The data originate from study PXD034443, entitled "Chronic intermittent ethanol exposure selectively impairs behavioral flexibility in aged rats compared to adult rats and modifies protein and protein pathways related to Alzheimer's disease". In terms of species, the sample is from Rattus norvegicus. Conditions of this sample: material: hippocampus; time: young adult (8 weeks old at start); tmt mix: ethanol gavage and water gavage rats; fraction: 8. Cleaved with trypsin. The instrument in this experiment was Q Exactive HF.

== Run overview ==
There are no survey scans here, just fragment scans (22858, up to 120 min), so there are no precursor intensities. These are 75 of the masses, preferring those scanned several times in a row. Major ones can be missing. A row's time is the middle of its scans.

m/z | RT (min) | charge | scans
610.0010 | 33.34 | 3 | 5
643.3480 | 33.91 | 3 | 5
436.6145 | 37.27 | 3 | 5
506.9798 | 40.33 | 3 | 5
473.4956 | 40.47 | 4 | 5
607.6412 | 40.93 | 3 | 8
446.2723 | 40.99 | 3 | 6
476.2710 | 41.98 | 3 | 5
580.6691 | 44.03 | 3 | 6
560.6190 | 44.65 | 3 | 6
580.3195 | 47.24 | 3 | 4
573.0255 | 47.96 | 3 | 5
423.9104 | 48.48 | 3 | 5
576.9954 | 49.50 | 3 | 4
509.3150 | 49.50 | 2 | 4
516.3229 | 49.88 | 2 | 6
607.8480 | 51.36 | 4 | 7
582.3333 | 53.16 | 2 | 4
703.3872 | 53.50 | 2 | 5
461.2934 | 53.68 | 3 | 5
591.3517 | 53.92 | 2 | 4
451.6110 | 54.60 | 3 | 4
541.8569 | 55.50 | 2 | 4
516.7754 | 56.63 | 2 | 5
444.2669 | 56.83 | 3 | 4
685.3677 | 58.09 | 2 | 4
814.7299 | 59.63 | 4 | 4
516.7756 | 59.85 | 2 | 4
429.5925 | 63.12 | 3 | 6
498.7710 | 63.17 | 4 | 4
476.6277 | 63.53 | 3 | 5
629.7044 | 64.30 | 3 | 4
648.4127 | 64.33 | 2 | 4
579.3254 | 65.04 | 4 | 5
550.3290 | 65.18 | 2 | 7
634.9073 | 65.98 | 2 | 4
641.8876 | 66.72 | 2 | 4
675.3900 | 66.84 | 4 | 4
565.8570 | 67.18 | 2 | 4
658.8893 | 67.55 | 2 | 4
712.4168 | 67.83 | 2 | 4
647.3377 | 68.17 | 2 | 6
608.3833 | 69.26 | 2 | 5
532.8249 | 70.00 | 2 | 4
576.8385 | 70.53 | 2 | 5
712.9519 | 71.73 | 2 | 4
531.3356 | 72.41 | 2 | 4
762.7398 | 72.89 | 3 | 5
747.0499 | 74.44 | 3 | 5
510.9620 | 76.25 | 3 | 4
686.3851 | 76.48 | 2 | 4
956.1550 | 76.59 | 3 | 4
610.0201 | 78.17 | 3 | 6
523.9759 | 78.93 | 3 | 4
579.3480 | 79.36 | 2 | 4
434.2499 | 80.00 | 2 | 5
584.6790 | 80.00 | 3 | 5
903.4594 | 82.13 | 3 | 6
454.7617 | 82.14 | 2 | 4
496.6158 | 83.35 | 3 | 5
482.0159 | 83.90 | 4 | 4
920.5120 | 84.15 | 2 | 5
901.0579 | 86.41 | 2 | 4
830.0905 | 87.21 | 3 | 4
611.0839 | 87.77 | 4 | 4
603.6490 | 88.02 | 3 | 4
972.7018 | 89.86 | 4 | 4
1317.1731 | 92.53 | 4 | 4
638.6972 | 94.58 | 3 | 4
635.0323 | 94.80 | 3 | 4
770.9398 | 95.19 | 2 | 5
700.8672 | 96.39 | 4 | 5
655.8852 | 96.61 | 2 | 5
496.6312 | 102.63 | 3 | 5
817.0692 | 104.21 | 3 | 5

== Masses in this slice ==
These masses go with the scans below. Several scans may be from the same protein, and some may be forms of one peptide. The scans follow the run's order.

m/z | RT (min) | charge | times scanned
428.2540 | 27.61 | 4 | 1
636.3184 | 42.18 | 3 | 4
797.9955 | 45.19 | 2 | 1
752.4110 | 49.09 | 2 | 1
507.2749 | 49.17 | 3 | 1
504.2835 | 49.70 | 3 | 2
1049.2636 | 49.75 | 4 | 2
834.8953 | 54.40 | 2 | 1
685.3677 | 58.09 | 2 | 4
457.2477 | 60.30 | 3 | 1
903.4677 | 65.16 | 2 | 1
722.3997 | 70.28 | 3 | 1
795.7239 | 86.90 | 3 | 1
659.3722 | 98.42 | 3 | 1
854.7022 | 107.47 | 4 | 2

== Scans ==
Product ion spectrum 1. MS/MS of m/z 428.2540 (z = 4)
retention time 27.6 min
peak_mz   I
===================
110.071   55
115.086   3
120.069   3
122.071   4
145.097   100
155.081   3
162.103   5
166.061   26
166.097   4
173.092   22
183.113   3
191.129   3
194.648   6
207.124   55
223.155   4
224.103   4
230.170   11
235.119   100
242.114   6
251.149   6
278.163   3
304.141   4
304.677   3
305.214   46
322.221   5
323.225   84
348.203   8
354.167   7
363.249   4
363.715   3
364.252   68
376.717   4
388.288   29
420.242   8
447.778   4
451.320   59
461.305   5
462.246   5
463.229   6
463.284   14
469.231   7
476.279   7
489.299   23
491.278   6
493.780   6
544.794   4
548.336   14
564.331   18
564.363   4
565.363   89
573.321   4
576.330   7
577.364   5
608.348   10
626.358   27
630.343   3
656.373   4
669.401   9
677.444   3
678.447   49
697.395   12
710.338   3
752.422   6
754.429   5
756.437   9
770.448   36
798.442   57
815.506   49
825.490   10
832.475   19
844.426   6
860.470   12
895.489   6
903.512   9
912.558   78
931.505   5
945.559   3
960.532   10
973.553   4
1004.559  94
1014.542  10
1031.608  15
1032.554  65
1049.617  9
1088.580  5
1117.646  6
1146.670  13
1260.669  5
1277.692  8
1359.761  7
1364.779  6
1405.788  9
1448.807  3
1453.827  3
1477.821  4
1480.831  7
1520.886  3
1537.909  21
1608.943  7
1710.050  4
Matched peaks: [(451.320, "y1+ +K[TMTpro]"), (565.363, "y2+ +N"), (678.447, "y3+ +L"), (815.506, "y4+ +H"), (912.558, "y5+ +P"), (1049.617, "y6+ +H"), (1146.670, "y7+ +P"), (564.331, "b3+ +[TMTpro]-TAS"), (798.442, "b5+ +PH"), (895.489, "b6+ +P"), (1032.554, "b7+ +H"), (573.321, "b8++ +L"), (630.343, "b9++ +N"), (548.336, "y2-NH3+"), (608.348, "y8-H2O++"), (1014.542, "b7-H2O+"), (770.448, "a5+"), (1004.559, "a7+"), (348.203, "internal-PHL"), (462.246, "internal-PHLN"), (469.231, "internal-PHPH"), (110.071, "immonium H"), (305.214, "cleaved tag")]
Candidate sequences:
- [TMTpro]-TASPHPHLNK[TMTpro] | 0.99
From: Synapsin-3 (Syn3, O70441)

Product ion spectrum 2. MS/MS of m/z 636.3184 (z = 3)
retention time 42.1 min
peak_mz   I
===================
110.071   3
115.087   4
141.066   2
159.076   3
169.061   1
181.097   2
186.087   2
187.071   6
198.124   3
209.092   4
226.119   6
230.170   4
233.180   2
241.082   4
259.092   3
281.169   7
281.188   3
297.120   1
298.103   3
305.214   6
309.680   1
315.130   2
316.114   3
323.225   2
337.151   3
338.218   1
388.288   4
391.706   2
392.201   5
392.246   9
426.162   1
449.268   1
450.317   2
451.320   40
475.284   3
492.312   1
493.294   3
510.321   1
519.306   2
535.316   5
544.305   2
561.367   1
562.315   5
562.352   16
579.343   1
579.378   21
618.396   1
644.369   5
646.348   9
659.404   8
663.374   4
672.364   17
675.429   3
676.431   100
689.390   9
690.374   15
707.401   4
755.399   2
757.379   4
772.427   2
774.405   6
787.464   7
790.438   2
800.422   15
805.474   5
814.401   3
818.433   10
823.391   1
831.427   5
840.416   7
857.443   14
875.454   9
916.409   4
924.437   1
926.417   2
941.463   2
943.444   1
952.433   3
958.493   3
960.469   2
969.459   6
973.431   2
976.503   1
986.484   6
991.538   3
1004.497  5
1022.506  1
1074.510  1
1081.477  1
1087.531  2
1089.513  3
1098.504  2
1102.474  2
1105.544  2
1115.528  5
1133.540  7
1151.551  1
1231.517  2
Matched peaks: [(451.320, "y1+ +K[TMTpro]"), (579.378, "y2+ +Q"), (676.431, "y3+ +P"), (805.474, "y4+ +E"), (991.538, "y6+ +GE"), (392.246, "b1+ +[TMTpro]-S"), (493.294, "b2+ +T"), (916.409, "b5+ +S[Phospho]QQ"), (973.431, "b6+ +G"), (1102.474, "b7+ +E"), (1231.517, "b8+ +E"), (561.367, "y2-H2O+"), (562.352, "y2-NH3+"), (659.404, "y3-NH3+"), (787.464, "y4-H2O+"), (475.284, "b2-H2O+"), (562.315, "b3-H3PO4+"), (690.374, "b4-H3PO4+"), (818.433, "b5-H3PO4+"), (875.454, "b6-H3PO4+"), (1004.497, "b7-H3PO4+"), (1133.540, "b8-H3PO4+"), (159.076, "internal-GE-CO"), (169.061, "internal-GE-H2O"), (186.087, "internal-QG"), (187.071, "internal-GE"), (198.124, "internal-PQ-CO"), (226.119, "internal-PQ"), (241.082, "internal-EE-H2O"), (259.092, "internal-EE"), (297.120, "internal-QGE-H2O"), (298.103, "internal-GEE-H2O"), (315.130, "internal-QGE"), (316.114, "internal-GEE"), (305.214, "cleaved tag")]
Candidate sequences:
- [TMTpro]-STS[Phospho]QQGEEPQK[TMTpro] | 0.98
From: Synapsin-3 (Syn3, O70441)

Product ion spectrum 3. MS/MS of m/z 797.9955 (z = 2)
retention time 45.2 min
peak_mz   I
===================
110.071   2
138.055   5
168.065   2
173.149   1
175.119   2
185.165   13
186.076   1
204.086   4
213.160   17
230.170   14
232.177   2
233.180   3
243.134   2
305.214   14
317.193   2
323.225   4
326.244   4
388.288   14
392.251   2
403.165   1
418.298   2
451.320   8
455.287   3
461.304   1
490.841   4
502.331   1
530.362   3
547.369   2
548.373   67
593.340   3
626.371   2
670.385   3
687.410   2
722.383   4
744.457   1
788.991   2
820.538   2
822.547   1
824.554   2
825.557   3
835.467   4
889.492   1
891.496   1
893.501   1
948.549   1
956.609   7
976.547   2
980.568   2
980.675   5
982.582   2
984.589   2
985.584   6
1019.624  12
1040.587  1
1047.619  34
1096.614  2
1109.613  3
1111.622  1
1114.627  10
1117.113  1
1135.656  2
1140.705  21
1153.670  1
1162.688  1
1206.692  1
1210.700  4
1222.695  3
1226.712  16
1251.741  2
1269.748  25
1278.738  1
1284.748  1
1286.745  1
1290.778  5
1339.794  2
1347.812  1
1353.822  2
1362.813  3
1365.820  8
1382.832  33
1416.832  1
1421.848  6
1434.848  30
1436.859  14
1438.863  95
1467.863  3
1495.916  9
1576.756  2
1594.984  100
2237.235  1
Matched peaks: [(451.320, "y1+ +K[TMTpro]"), (548.373, "y2+ +P"), (980.675, "y3+ +K[TMTpro]"), (1140.705, "y4+ +C[Carbamidomethyl]"), (1269.748, "y5+ +E"), (1382.832, "y6+ +I"), (1495.916, "y7+ +I"), (213.160, "b2+ +VI"), (326.244, "b3+ +I"), (455.287, "b4+ +E"), (1047.619, "b6+ +C[Carbamidomethyl]K[TMTpro]"), (530.362, "y2-H2O+"), (1251.741, "y5-H2O+"), (626.371, "y5-H2O++"), (185.165, "a2+"), (1019.624, "a6+"), (788.991, "prec-H2O++"), (1594.984, "prec+"), (403.165, "internal-IEC[Carbamidomethyl]"), (722.383, "internal-EC[Carbamidomethyl]K[TMTpro]"), (835.467, "internal-IEC[Carbamidomethyl]K[TMTpro]"), (305.214, "cleaved tag")]
Candidate sequences:
- VIIEC[Carbamidomethyl]K[TMTpro]PK[TMTpro] | 0.99
From: Contactin-1 (Cntn1, Q63198)

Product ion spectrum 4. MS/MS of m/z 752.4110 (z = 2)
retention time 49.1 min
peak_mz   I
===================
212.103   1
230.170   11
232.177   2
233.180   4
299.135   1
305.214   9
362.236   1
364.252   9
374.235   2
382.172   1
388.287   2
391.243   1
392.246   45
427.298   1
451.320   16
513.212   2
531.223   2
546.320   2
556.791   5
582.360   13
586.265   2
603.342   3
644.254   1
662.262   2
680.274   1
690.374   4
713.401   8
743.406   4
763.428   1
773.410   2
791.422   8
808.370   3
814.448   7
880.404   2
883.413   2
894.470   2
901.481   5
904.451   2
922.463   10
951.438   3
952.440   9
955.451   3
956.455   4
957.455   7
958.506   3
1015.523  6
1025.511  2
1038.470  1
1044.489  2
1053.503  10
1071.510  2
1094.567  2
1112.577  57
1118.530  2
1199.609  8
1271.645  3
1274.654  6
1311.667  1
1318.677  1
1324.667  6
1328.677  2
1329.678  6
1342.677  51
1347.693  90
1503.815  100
Matched peaks: [(451.320, "y1+ +K[TMTpro]"), (582.360, "y2+ +M"), (713.401, "y3+ +M"), (814.448, "y4+ +T"), (901.481, "y5+ +S"), (958.506, "y6+ +G"), (1015.523, "y7+ +G"), (1112.577, "y8+ +P"), (556.791, "y8++"), (392.246, "b1+ +[TMTpro]-S"), (546.320, "b3+ +PG"), (603.342, "b4+ +G"), (690.374, "b5+ +S"), (791.422, "b6+ +T"), (922.463, "b7+ +M"), (1053.503, "b8+ +M"), (1094.567, "y8-H2O+"), (773.410, "b6-H2O+"), (904.451, "b7-H2O+"), (364.252, "a1+"), (763.428, "a6+"), (894.470, "a7+"), (1025.511, "a8+"), (743.406, "prec-H2O++"), (1503.815, "prec+"), (212.103, "internal-PGG"), (299.135, "internal-PGGS"), (531.223, "internal-PGGSTM"), (305.214, "cleaved tag")]
Candidate sequences:
- [TMTpro]-SPGGSTMMK[TMTpro] | 0.99
From: Paralemmin-1 (Palm, Q920Q0)

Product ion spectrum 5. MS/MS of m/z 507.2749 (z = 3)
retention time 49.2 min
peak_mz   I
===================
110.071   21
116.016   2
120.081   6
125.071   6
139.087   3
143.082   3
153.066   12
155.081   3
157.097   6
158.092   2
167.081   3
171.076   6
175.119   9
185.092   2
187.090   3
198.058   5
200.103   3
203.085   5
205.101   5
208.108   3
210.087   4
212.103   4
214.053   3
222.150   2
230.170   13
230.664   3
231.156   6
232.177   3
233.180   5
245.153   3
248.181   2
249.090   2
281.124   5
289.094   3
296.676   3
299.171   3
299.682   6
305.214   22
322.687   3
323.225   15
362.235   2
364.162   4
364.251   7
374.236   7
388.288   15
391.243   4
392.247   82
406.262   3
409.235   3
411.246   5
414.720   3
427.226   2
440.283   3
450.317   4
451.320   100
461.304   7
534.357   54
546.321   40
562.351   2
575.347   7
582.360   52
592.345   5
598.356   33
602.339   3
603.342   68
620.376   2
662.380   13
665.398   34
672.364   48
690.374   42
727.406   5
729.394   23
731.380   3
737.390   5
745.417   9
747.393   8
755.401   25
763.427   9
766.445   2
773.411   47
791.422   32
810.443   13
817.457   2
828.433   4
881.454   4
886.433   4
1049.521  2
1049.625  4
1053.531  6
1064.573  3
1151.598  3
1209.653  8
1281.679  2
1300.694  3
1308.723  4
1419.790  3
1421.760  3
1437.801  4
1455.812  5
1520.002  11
Relative to scan 4, this peptide measures about 16.00 Da heavier. Shared peaks include that scan's b1+, b3+, b4+, b5+, b6+ and y1+. Moved by the same mass: that scan's y2+ to 598.356, y3+ to 729.394.
Matched peaks: [(451.320, "y1+ +K[TMTpro]"), (598.356, "y2+ +M[Oxidation]"), (299.682, "y2++"), (729.394, "y3+ +M"), (392.247, "b1+ +[TMTpro]-S"), (546.321, "b3+ +PG"), (603.342, "b4+ +G"), (690.374, "b5+ +S"), (791.422, "b6+ +T"), (534.357, "y2-CH4SO+"), (665.398, "y3-CH4SO+"), (766.445, "y4-CH4SO+"), (1064.573, "y8-CH4SO+"), (672.364, "b5-H2O+"), (773.411, "b6-H2O+"), (364.251, "a1+"), (461.304, "a2+"), (575.347, "a4+"), (662.380, "a5+"), (763.427, "a6+"), (155.081, "internal-PG"), (212.103, "internal-PGG"), (305.214, "cleaved tag")]
Candidate sequences:
- [TMTpro]-SPGGSTMM[Oxidation]K[TMTpro] | 0.85
- [TMTpro]-SPGGSTM[Oxidation]MK[TMTpro] | 0.10
From: Paralemmin-1 (Palm, Q920Q0)

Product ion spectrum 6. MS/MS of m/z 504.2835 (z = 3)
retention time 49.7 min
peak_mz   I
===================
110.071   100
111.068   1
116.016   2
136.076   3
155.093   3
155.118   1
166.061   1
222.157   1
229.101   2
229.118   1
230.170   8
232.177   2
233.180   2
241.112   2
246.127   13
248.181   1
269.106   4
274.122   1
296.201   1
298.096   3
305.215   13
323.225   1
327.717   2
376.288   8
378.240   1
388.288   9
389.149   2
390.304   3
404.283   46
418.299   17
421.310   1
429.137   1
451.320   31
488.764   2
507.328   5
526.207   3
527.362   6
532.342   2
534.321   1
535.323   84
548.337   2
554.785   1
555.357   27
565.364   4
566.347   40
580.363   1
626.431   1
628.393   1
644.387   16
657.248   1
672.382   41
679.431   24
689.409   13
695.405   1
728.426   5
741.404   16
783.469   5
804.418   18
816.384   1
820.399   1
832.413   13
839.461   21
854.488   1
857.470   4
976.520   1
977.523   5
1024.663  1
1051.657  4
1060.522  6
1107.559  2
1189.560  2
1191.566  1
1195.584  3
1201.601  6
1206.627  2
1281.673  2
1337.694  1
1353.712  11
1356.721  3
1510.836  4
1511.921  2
Matched peaks: [(451.320, "y1+ +K[TMTpro]"), (566.347, "y2+ +D"), (679.431, "y3+ +L"), (839.461, "y4+ +C[Carbamidomethyl]"), (976.520, "y5+ +H"), (488.764, "y5++"), (1107.559, "y6+ +M"), (404.283, "b1+ +[TMTpro]-V"), (535.323, "b2+ +M"), (672.382, "b3+ +H"), (832.413, "b4+ +C[Carbamidomethyl]"), (1060.522, "b6+ +LD"), (548.337, "y2-H2O+"), (376.288, "a1+"), (507.328, "a2+"), (644.387, "a3+"), (804.418, "a4+"), (1510.836, "prec+"), (229.118, "internal-LD"), (241.112, "internal-MH-CO"), (246.127, "internal-C[Carbamidomethyl]L-CO"), (269.106, "internal-MH"), (274.122, "internal-C[Carbamidomethyl]L"), (298.096, "internal-HC[Carbamidomethyl]"), (389.149, "internal-C[Carbamidomethyl]LD"), (429.137, "internal-MHC[Carbamidomethyl]"), (526.207, "internal-HC[Carbamidomethyl]LD"), (110.071, "immonium H"), (305.215, "cleaved tag")]
Candidate sequences:
- [TMTpro]-VMHC[Carbamidomethyl]LDK[TMTpro] | 0.99
From: Cullin-3 (Cul3, B5DF89)

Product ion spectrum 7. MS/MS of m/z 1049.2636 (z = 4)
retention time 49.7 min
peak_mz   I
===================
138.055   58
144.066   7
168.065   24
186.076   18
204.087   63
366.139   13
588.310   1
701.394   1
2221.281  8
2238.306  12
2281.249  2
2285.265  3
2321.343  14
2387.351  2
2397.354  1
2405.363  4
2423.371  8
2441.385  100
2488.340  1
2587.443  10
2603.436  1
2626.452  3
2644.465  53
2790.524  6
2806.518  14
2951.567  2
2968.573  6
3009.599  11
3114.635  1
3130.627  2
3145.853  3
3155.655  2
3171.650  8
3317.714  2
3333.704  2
Matched peaks: none made
Candidate sequences: unknown

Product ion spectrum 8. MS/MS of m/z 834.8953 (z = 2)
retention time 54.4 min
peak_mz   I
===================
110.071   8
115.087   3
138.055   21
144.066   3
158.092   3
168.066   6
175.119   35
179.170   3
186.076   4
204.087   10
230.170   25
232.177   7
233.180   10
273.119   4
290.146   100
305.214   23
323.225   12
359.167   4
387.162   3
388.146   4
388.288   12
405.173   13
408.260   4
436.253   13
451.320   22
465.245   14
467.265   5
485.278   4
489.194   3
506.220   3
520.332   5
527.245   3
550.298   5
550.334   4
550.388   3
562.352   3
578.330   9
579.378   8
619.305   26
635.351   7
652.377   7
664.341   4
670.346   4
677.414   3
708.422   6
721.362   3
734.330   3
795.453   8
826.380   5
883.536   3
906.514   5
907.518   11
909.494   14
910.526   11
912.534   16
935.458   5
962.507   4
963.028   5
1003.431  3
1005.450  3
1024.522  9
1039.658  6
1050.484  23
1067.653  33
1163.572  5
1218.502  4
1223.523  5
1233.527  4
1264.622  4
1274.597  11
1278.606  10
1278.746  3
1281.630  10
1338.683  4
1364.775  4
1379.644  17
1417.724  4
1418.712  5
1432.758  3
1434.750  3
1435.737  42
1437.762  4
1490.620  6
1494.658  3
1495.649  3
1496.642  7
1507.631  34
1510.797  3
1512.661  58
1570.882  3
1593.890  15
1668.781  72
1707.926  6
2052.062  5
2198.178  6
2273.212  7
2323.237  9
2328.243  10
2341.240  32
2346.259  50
Matched peaks: [(175.119, "y1+ +R"), (290.146, "y2+ +D"), (405.173, "y3+ +N[Deamidated]"), (506.220, "y4+ +T"), (619.305, "y5+ +L"), (734.330, "y6+ +D"), (1005.450, "y9+ +GDV"), (1233.527, "y11+ +NN"), (436.253, "b1+ +[TMTpro]-M"), (550.298, "b2+ +N"), (664.341, "b3+ +N"), (721.362, "b4+ +G"), (935.458, "b6+ +DV"), (1050.484, "b7+ +D"), (1163.572, "b8+ +L"), (1264.622, "b9+ +T"), (1379.644, "b10+ +N[Deamidated]"), (1494.658, "b11+ +D"), (158.092, "y1-NH3+"), (273.119, "y2-NH3+"), (387.162, "y3-H2O+"), (388.146, "y3-NH3+"), (489.194, "y4-NH3+"), (408.260, "a1+"), (826.380, "prec-NH3++"), (1668.781, "prec+"), (305.214, "cleaved tag"), (1495.649, "b11+ isotope")]
Candidate sequences:
- [TMTpro]-MNNGDVDLTN[Deamidated]DR | 0.99
From: Contactin-1 (Cntn1, Q63198)

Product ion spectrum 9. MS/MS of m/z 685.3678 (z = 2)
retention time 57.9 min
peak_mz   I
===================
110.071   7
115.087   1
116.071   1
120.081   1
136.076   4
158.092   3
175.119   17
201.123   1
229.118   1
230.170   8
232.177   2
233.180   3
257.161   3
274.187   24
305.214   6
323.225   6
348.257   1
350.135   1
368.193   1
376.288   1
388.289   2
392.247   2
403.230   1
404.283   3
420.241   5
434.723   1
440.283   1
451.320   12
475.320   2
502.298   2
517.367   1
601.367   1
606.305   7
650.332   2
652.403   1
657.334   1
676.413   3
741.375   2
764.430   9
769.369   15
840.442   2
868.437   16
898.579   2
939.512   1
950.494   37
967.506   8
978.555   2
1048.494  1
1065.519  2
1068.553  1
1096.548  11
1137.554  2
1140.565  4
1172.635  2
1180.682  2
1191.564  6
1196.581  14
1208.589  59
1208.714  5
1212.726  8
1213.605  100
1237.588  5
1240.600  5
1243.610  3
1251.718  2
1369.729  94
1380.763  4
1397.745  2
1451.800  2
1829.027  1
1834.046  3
Matched peaks: [(175.119, "y1+ +R"), (274.187, "y2+ +V"), (403.230, "y3+ +E"), (502.298, "y4+ +V"), (601.367, "y5+ +V"), (764.430, "y6+ +Y"), (950.494, "y8+ +GE"), (420.241, "b1+ +[TMTpro]-D"), (606.305, "b3+ +GE"), (769.369, "b4+ +Y"), (868.437, "b5+ +V"), (967.506, "b6+ +V"), (1096.548, "b7+ +E"), (158.092, "y1-NH3+"), (257.161, "y2-NH3+"), (392.247, "a1+"), (741.375, "a4+"), (840.442, "a5+"), (939.512, "a6+"), (1068.553, "a7+"), (1369.729, "prec+"), (350.135, "internal-GEY"), (136.076, "immonium Y"), (305.214, "cleaved tag")]
Candidate sequences:
- [TMTpro]-DGEYVVEVR | 0.99
From: Contactin-1 (Cntn1, Q63198)

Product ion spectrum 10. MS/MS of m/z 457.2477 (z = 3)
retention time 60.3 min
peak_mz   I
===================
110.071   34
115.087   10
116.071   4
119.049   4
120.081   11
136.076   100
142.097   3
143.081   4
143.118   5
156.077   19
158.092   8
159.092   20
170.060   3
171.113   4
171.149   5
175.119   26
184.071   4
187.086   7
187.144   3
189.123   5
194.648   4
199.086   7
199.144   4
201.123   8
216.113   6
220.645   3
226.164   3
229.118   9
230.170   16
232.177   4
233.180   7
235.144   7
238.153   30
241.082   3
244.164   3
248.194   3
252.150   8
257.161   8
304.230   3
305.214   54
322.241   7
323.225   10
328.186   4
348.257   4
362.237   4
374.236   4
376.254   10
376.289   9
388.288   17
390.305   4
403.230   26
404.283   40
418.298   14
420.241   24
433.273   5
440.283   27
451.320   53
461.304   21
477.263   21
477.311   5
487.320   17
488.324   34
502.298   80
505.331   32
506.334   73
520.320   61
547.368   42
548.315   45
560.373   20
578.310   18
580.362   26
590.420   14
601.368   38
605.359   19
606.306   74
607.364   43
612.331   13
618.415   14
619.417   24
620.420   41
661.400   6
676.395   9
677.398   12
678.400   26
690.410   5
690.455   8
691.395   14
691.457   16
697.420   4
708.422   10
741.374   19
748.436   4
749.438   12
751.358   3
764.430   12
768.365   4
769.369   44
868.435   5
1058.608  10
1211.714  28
Same neutral mass as scan 9, at another charge, but 2 min later. Shared peaks include scan 9's b3+, b4+, b5+, y1+, y3+, y4+, y5+ and y6+.
Matched peaks: [(175.119, "y1+ +R"), (403.230, "y3+ +EV"), (502.298, "y4+ +V"), (601.368, "y5+ +V"), (764.430, "y6+ +Y"), (420.241, "b1+ +[TMTpro]-D"), (477.263, "b2+ +G"), (606.306, "b3+ +E"), (769.369, "b4+ +Y"), (868.435, "b5+ +V"), (158.092, "y1-NH3+"), (257.161, "y2-NH3+"), (751.358, "b4-H2O+"), (578.310, "a3+"), (741.374, "a4+"), (328.186, "internal-VVE"), (136.076, "immonium Y"), (305.214, "cleaved tag")]
Candidate sequences:
- [TMTpro]-DGEYVVEVR | 0.99
From: Contactin-1 (Cntn1, Q63198)

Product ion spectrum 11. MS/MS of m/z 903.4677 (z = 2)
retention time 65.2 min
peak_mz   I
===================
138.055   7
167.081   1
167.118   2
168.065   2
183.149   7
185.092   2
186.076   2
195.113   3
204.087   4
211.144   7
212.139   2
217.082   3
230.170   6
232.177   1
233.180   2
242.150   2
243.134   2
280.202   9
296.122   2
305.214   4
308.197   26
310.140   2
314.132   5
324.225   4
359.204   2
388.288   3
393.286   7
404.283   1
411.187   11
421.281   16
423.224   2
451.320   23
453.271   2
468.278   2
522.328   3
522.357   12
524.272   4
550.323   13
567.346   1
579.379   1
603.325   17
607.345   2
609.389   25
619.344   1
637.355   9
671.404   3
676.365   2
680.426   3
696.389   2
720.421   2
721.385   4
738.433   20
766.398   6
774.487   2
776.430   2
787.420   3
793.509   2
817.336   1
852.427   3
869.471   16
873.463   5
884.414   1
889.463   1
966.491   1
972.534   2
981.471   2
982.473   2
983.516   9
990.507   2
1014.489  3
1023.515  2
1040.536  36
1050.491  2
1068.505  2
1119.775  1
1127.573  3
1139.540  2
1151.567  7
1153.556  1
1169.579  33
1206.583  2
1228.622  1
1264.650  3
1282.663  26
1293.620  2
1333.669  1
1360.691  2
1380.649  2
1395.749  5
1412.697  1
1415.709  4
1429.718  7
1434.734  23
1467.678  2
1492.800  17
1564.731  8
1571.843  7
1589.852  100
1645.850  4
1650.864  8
Matched peaks: [(451.320, "y1+ +K[TMTpro]"), (522.357, "y2+ +A"), (609.389, "y3+ +S"), (738.433, "y4+ +E"), (869.471, "y5+ +M"), (983.516, "y6+ +N"), (1040.536, "y7+ +G"), (1169.579, "y8+ +E"), (1282.663, "y9+ +I"), (1395.749, "y10+ +I"), (1492.800, "y11+ +P"), (1589.852, "y12+ +P"), (217.082, "b2+ +TD"), (314.132, "b3+ +P"), (411.187, "b4+ +P"), (524.272, "b5+ +I"), (637.355, "b6+ +I"), (766.398, "b7+ +E"), (1068.505, "b10+ +GNM"), (720.421, "y4-H2O+"), (966.491, "y6-NH3+"), (1023.515, "y7-NH3+"), (1151.567, "y8-H2O+"), (1264.650, "y9-H2O+"), (1571.843, "y12-H2O+"), (296.122, "b3-H2O+"), (619.344, "b6-H2O+"), (1050.491, "b10-H2O+"), (167.118, "internal-PP-CO"), (183.149, "internal-PI-CO"), (195.113, "internal-PP"), (211.144, "internal-PI"), (243.134, "internal-IE"), (308.197, "internal-PPI"), (310.140, "internal-DPP"), (421.281, "internal-PPII"), (423.224, "internal-DPPI"), (453.271, "internal-PIIE"), (550.323, "internal-PPIIE"), (607.345, "internal-PPIIEG"), (305.214, "cleaved tag")]
Candidate sequences:
- TDPPIIEGNMESAK[TMTpro] | 0.99
From: Contactin-1 (Cntn1, Q63198)

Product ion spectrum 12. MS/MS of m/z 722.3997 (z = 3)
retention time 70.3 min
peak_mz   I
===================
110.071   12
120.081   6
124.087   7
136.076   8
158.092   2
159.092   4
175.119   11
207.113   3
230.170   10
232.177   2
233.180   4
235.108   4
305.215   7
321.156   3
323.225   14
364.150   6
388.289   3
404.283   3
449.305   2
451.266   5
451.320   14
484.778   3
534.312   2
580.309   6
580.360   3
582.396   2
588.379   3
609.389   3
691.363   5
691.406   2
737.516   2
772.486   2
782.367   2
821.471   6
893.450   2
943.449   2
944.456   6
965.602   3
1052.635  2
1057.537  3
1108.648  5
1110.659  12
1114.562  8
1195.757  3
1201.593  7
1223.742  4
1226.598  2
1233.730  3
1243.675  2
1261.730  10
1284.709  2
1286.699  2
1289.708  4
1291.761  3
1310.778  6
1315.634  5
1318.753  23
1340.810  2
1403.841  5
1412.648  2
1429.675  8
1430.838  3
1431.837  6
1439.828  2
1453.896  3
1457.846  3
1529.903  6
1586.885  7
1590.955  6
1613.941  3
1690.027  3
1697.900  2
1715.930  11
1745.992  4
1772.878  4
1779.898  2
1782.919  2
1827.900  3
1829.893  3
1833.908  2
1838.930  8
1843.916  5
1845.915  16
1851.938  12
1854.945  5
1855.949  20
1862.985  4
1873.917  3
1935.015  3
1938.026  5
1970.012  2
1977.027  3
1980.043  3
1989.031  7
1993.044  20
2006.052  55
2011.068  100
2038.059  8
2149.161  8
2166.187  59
Matched peaks: [(175.119, "y1+ +R"), (451.266, "y3+ +LY"), (580.309, "y4+ +E"), (943.449, "y7+ +SFE"), (737.516, "b1+ +[TMTpro]-K[TMTpro]"), (965.602, "b3+ +NN"), (1052.635, "b4+ +S"), (158.092, "y1-NH3+"), (321.156, "y2-NH3+"), (1291.761, "b7-H2O+"), (1697.900, "b10-NH3+"), (120.081, "immonium F"), (136.076, "immonium Y"), (305.215, "cleaved tag")]
Candidate sequences:
- [TMTpro]-K[TMTpro]NNSGLSFEELYR | 0.90
From: Cullin-3 (Cul3, B5DF89)

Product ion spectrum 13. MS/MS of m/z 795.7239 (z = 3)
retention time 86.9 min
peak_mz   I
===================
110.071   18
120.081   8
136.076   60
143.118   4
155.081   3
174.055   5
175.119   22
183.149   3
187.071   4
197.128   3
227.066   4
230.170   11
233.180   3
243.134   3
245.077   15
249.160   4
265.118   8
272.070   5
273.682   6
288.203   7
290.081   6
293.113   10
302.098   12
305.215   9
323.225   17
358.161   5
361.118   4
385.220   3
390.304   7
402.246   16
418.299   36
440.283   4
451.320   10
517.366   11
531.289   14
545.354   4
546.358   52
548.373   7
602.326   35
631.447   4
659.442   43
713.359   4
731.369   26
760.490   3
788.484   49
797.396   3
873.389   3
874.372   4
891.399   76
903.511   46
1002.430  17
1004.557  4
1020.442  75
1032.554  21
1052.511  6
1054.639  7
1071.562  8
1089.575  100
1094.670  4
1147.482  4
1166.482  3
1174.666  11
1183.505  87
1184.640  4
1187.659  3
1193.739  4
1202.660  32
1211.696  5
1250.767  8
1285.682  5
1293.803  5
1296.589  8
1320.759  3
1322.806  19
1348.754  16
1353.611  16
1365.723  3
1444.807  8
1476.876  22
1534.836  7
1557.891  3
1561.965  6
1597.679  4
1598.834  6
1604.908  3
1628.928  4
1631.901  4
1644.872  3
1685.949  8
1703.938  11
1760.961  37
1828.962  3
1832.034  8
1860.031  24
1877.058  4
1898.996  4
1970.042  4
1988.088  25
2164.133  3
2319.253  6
Matched peaks: [(175.119, "y1+ +R"), (288.203, "y2+ +I"), (402.246, "y3+ +N"), (531.289, "y4+ +E"), (602.326, "y5+ +A"), (731.369, "y6+ +E"), (891.399, "y7+ +C[Carbamidomethyl]"), (1020.442, "y8+ +E"), (1183.505, "y9+ +Y"), (1296.589, "y10+ +L"), (1353.611, "y11+ +G"), (1597.679, "y13+ +DE"), (418.299, "b1+ +[TMTpro]-I"), (546.358, "b2+ +Q"), (659.442, "b3+ +L"), (788.484, "b4+ +E"), (903.511, "b5+ +D"), (1032.554, "b6+ +E"), (1089.575, "b7+ +G"), (1202.660, "b8+ +L"), (1365.723, "b9+ +Y"), (385.220, "y3-NH3+"), (713.359, "y6-H2O+"), (873.389, "y7-H2O+"), (874.372, "y7-NH3+"), (1002.430, "y8-H2O+"), (1166.482, "y9-NH3+"), (1071.562, "b7-H2O+"), (1184.640, "b8-H2O+"), (390.304, "a1+"), (631.447, "a3+"), (760.490, "a4+"), (1004.557, "a6+"), (1174.666, "a8+"), (187.071, "internal-EG"), (227.066, "internal-ED-H2O"), (243.134, "internal-LE"), (245.077, "internal-ED"), (265.118, "internal-YE-CO"), (272.070, "internal-EC[Carbamidomethyl]-H2O"), (290.081, "internal-EC[Carbamidomethyl]"), (293.113, "internal-YE"), (302.098, "internal-DEG"), (358.161, "internal-LED"), (361.118, "internal-C[Carbamidomethyl]EA"), (136.076, "immonium Y"), (305.215, "cleaved tag")]
Candidate sequences:
- [TMTpro]-IQLEDEGLYEC[Carbamidomethyl]EAENIR | 0.99
From: Contactin-1 (Cntn1, Q63198)

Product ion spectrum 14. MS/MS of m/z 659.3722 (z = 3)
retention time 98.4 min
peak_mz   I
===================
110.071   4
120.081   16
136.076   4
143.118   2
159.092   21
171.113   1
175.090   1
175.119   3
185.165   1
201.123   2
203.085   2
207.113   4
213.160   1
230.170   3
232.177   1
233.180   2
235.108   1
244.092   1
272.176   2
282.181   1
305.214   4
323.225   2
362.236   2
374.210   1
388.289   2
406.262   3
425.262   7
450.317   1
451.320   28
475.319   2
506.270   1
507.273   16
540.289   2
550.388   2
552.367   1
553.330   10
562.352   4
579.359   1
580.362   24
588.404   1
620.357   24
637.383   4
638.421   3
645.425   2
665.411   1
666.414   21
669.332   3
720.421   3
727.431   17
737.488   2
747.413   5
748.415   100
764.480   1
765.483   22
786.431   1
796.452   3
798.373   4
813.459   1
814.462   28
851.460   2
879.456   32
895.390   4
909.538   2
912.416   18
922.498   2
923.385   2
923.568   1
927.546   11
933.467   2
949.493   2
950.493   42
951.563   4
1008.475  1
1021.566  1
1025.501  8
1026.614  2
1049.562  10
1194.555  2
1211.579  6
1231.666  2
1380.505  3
Matched peaks: [(451.320, "y1+ +K[TMTpro]"), (580.362, "y2+ +E"), (727.431, "y3+ +F"), (814.462, "y4+ +S"), (927.546, "y5+ +L"), (1026.614, "y6+ +V"), (507.273, "b2+ +[TMTpro]-SD"), (620.357, "b3+ +L"), (748.415, "b4+ +Q"), (879.456, "b5+ +M"), (950.493, "b6+ +A"), (1049.562, "b7+ +V"), (562.352, "y2-H2O+"), (796.452, "y4-H2O+"), (909.538, "y5-H2O+"), (933.467, "b6-NH3+"), (1231.666, "b9-H2O+"), (720.421, "a4+"), (851.460, "a5+"), (922.498, "a6+"), (1021.566, "a7+"), (143.118, "internal-AV-CO"), (171.113, "internal-AV"), (175.090, "internal-MA-CO"), (185.165, "internal-VL-CO"), (201.123, "internal-LS"), (203.085, "internal-MA"), (207.113, "internal-SF-CO"), (213.160, "internal-VL"), (235.108, "internal-SF"), (120.081, "immonium F"), (305.214, "cleaved tag")]
Candidate sequences:
- [TMTpro]-SDLQMAVLSFEK[TMTpro] | 0.99
From: Ubiquitin-like modifier activating enzyme 6 (Uba6, A0ABK0LTY5)
Further peaks fit a co-eluting peptide: [TMTpro]-TFLVWINEEDHLR, charge 3, m/z 659.36; its peaks: y1+ 175.119, y3+ 425.262, y4+ 540.289, b2+ 553.330, b3+ 666.414, y5+ 669.332, b4+ 765.483, y6+ 798.373, y7+ 912.416, b5+ 951.563, y8+ 1025.501, y9+ 1211.579

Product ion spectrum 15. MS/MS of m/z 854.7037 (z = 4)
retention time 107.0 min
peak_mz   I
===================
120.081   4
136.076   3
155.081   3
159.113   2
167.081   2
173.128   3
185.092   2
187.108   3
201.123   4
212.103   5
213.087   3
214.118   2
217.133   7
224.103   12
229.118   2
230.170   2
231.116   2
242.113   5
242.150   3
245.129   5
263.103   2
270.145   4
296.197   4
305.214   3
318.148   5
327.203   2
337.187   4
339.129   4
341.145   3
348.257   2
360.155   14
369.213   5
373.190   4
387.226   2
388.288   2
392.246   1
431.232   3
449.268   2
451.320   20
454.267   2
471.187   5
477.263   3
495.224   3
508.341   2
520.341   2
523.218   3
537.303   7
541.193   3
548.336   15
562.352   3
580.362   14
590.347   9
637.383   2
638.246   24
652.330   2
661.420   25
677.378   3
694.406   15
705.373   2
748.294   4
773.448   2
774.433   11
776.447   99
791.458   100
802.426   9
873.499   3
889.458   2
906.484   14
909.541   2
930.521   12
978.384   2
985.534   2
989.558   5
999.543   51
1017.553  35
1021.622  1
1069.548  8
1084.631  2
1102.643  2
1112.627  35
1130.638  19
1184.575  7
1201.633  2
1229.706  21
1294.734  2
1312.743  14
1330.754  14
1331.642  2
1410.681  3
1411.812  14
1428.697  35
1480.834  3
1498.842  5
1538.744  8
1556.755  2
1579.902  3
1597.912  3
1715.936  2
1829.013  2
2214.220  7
Matched peaks: [(451.320, "y1+ +K[TMTpro]"), (580.362, "y2+ +E"), (694.406, "y3+ +N"), (791.458, "y4+ +P"), (906.484, "y5+ +D"), (1069.548, "y6+ +Y"), (1184.575, "y7+ +D"), (1331.642, "y8+ +F"), (1428.697, "y9+ +P"), (1556.755, "y10+ +Q"), (392.246, "b1+ +[TMTpro]-S"), (449.268, "b2+ +G"), (548.336, "b3+ +V"), (661.420, "b4+ +I"), (776.447, "b5+ +D"), (873.499, "b6+ +P"), (930.521, "b7+ +G"), (1017.553, "b8+ +S"), (1130.638, "b9+ +I"), (1229.706, "b10+ +V"), (1330.754, "b11+ +T"), (562.352, "y2-H2O+"), (677.378, "y3-NH3+"), (773.448, "y4-H2O+"), (774.433, "y4-NH3+"), (387.226, "y4-H2O++"), (889.458, "y5-NH3+"), (1410.681, "y9-H2O+"), (1538.744, "y10-H2O+"), (999.543, "b8-H2O+"), (1112.627, "b9-H2O+"), (1312.743, "b11-H2O+"), (1411.812, "b12-H2O+"), (1498.842, "b13-H2O+"), (1597.912, "b14-H2O+"), (2214.220, "b19-H2O+"), (520.341, "a3+"), (989.558, "a8+"), (1102.643, "a9+"), (155.081, "internal-PG"), (159.113, "internal-VS-CO"), (173.128, "internal-SI-CO"), (185.092, "internal-DP-CO"), (187.108, "internal-VS"), (201.123, "internal-SI"), (212.103, "internal-PN"), (213.087, "internal-DP"), (217.133, "internal-PF-CO"), (224.103, "internal-PGS-H2O"), (229.118, "internal-ID"), (231.116, "internal-VM"), (242.113, "internal-PGS"), (242.150, "internal-LQ"), (245.129, "internal-PF"), (263.103, "internal-FD"), (318.148, "internal-SVM"), (341.145, "internal-PNE"), (360.155, "internal-PFD"), (373.190, "internal-MLQ"), (431.232, "internal-SVML"), (454.267, "internal-PGSIV"), (523.218, "internal-PFDY"), (541.193, "internal-FDYD"), (638.246, "internal-PFDYD"), (120.081, "immonium F"), (136.076, "immonium Y"), (305.214, "cleaved tag")]
Candidate sequences:
- [TMTpro]-SGVIDPGSIVTVSVMLQPFDYDPNEK[TMTpro] | 0.99
From: Vesicle-associated membrane protein-associated protein A (Vapa, Q9Z270)

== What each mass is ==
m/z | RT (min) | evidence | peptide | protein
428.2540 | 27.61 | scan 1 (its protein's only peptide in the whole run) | [TMTpro]-TASPHPHLNK[TMTpro] | Syn3 (rests on one peptide)
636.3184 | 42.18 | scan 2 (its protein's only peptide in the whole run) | [TMTpro]-STS[Phospho]QQGEEPQK[TMTpro] | Syn3 (rests on one peptide)
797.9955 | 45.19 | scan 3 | VIIEC[Carbamidomethyl]K[TMTpro]PK[TMTpro] | Cntn1
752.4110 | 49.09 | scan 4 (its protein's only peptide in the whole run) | [TMTpro]-SPGGSTMMK[TMTpro] | Palm (rests on one peptide)
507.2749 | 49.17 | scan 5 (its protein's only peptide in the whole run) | [TMTpro]-SPGGSTMM[Oxidation]K[TMTpro] (site uncertain) | Palm (rests on one peptide)
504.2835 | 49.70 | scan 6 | [TMTpro]-VMHC[Carbamidomethyl]LDK[TMTpro] | Cul3
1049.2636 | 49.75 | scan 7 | not assigned | -
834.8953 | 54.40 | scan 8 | [TMTpro]-MNNGDVDLTN[Deamidated]DR | Cntn1
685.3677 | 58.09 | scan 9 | [TMTpro]-DGEYVVEVR | Cntn1
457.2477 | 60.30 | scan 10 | [TMTpro]-DGEYVVEVR | Cntn1
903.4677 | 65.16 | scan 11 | TDPPIIEGNMESAK[TMTpro] | Cntn1
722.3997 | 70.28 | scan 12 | [TMTpro]-K[TMTpro]NNSGLSFEELYR | Cul3
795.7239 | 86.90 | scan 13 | [TMTpro]-IQLEDEGLYEC[Carbamidomethyl]EAENIR | Cntn1
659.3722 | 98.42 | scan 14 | [TMTpro]-SDLQMAVLSFEK[TMTpro] | Uba6
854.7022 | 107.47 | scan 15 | [TMTpro]-SGVIDPGSIVTVSVMLQPFDYDPNEK[TMTpro] | Vapa

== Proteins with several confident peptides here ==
- Scans 1 and 2: 2 peptides of Synapsin-3 (Syn3, O70441). These scans cover residues 517-537 of its 579 residues.
- Scans 3, 8, 9, 10, 11 and 13: 5 peptides of Contactin-1 (Cntn1, Q63198). These scans cover residues 79-90, 300-316, 432-439, 656-669 and 971-979 of its 1021 residues.
- Scans 6 and 12: 2 peptides of Cullin-3 (Cul3, B5DF89). These scans cover residues 47-59 and 248-254 of its 768 residues.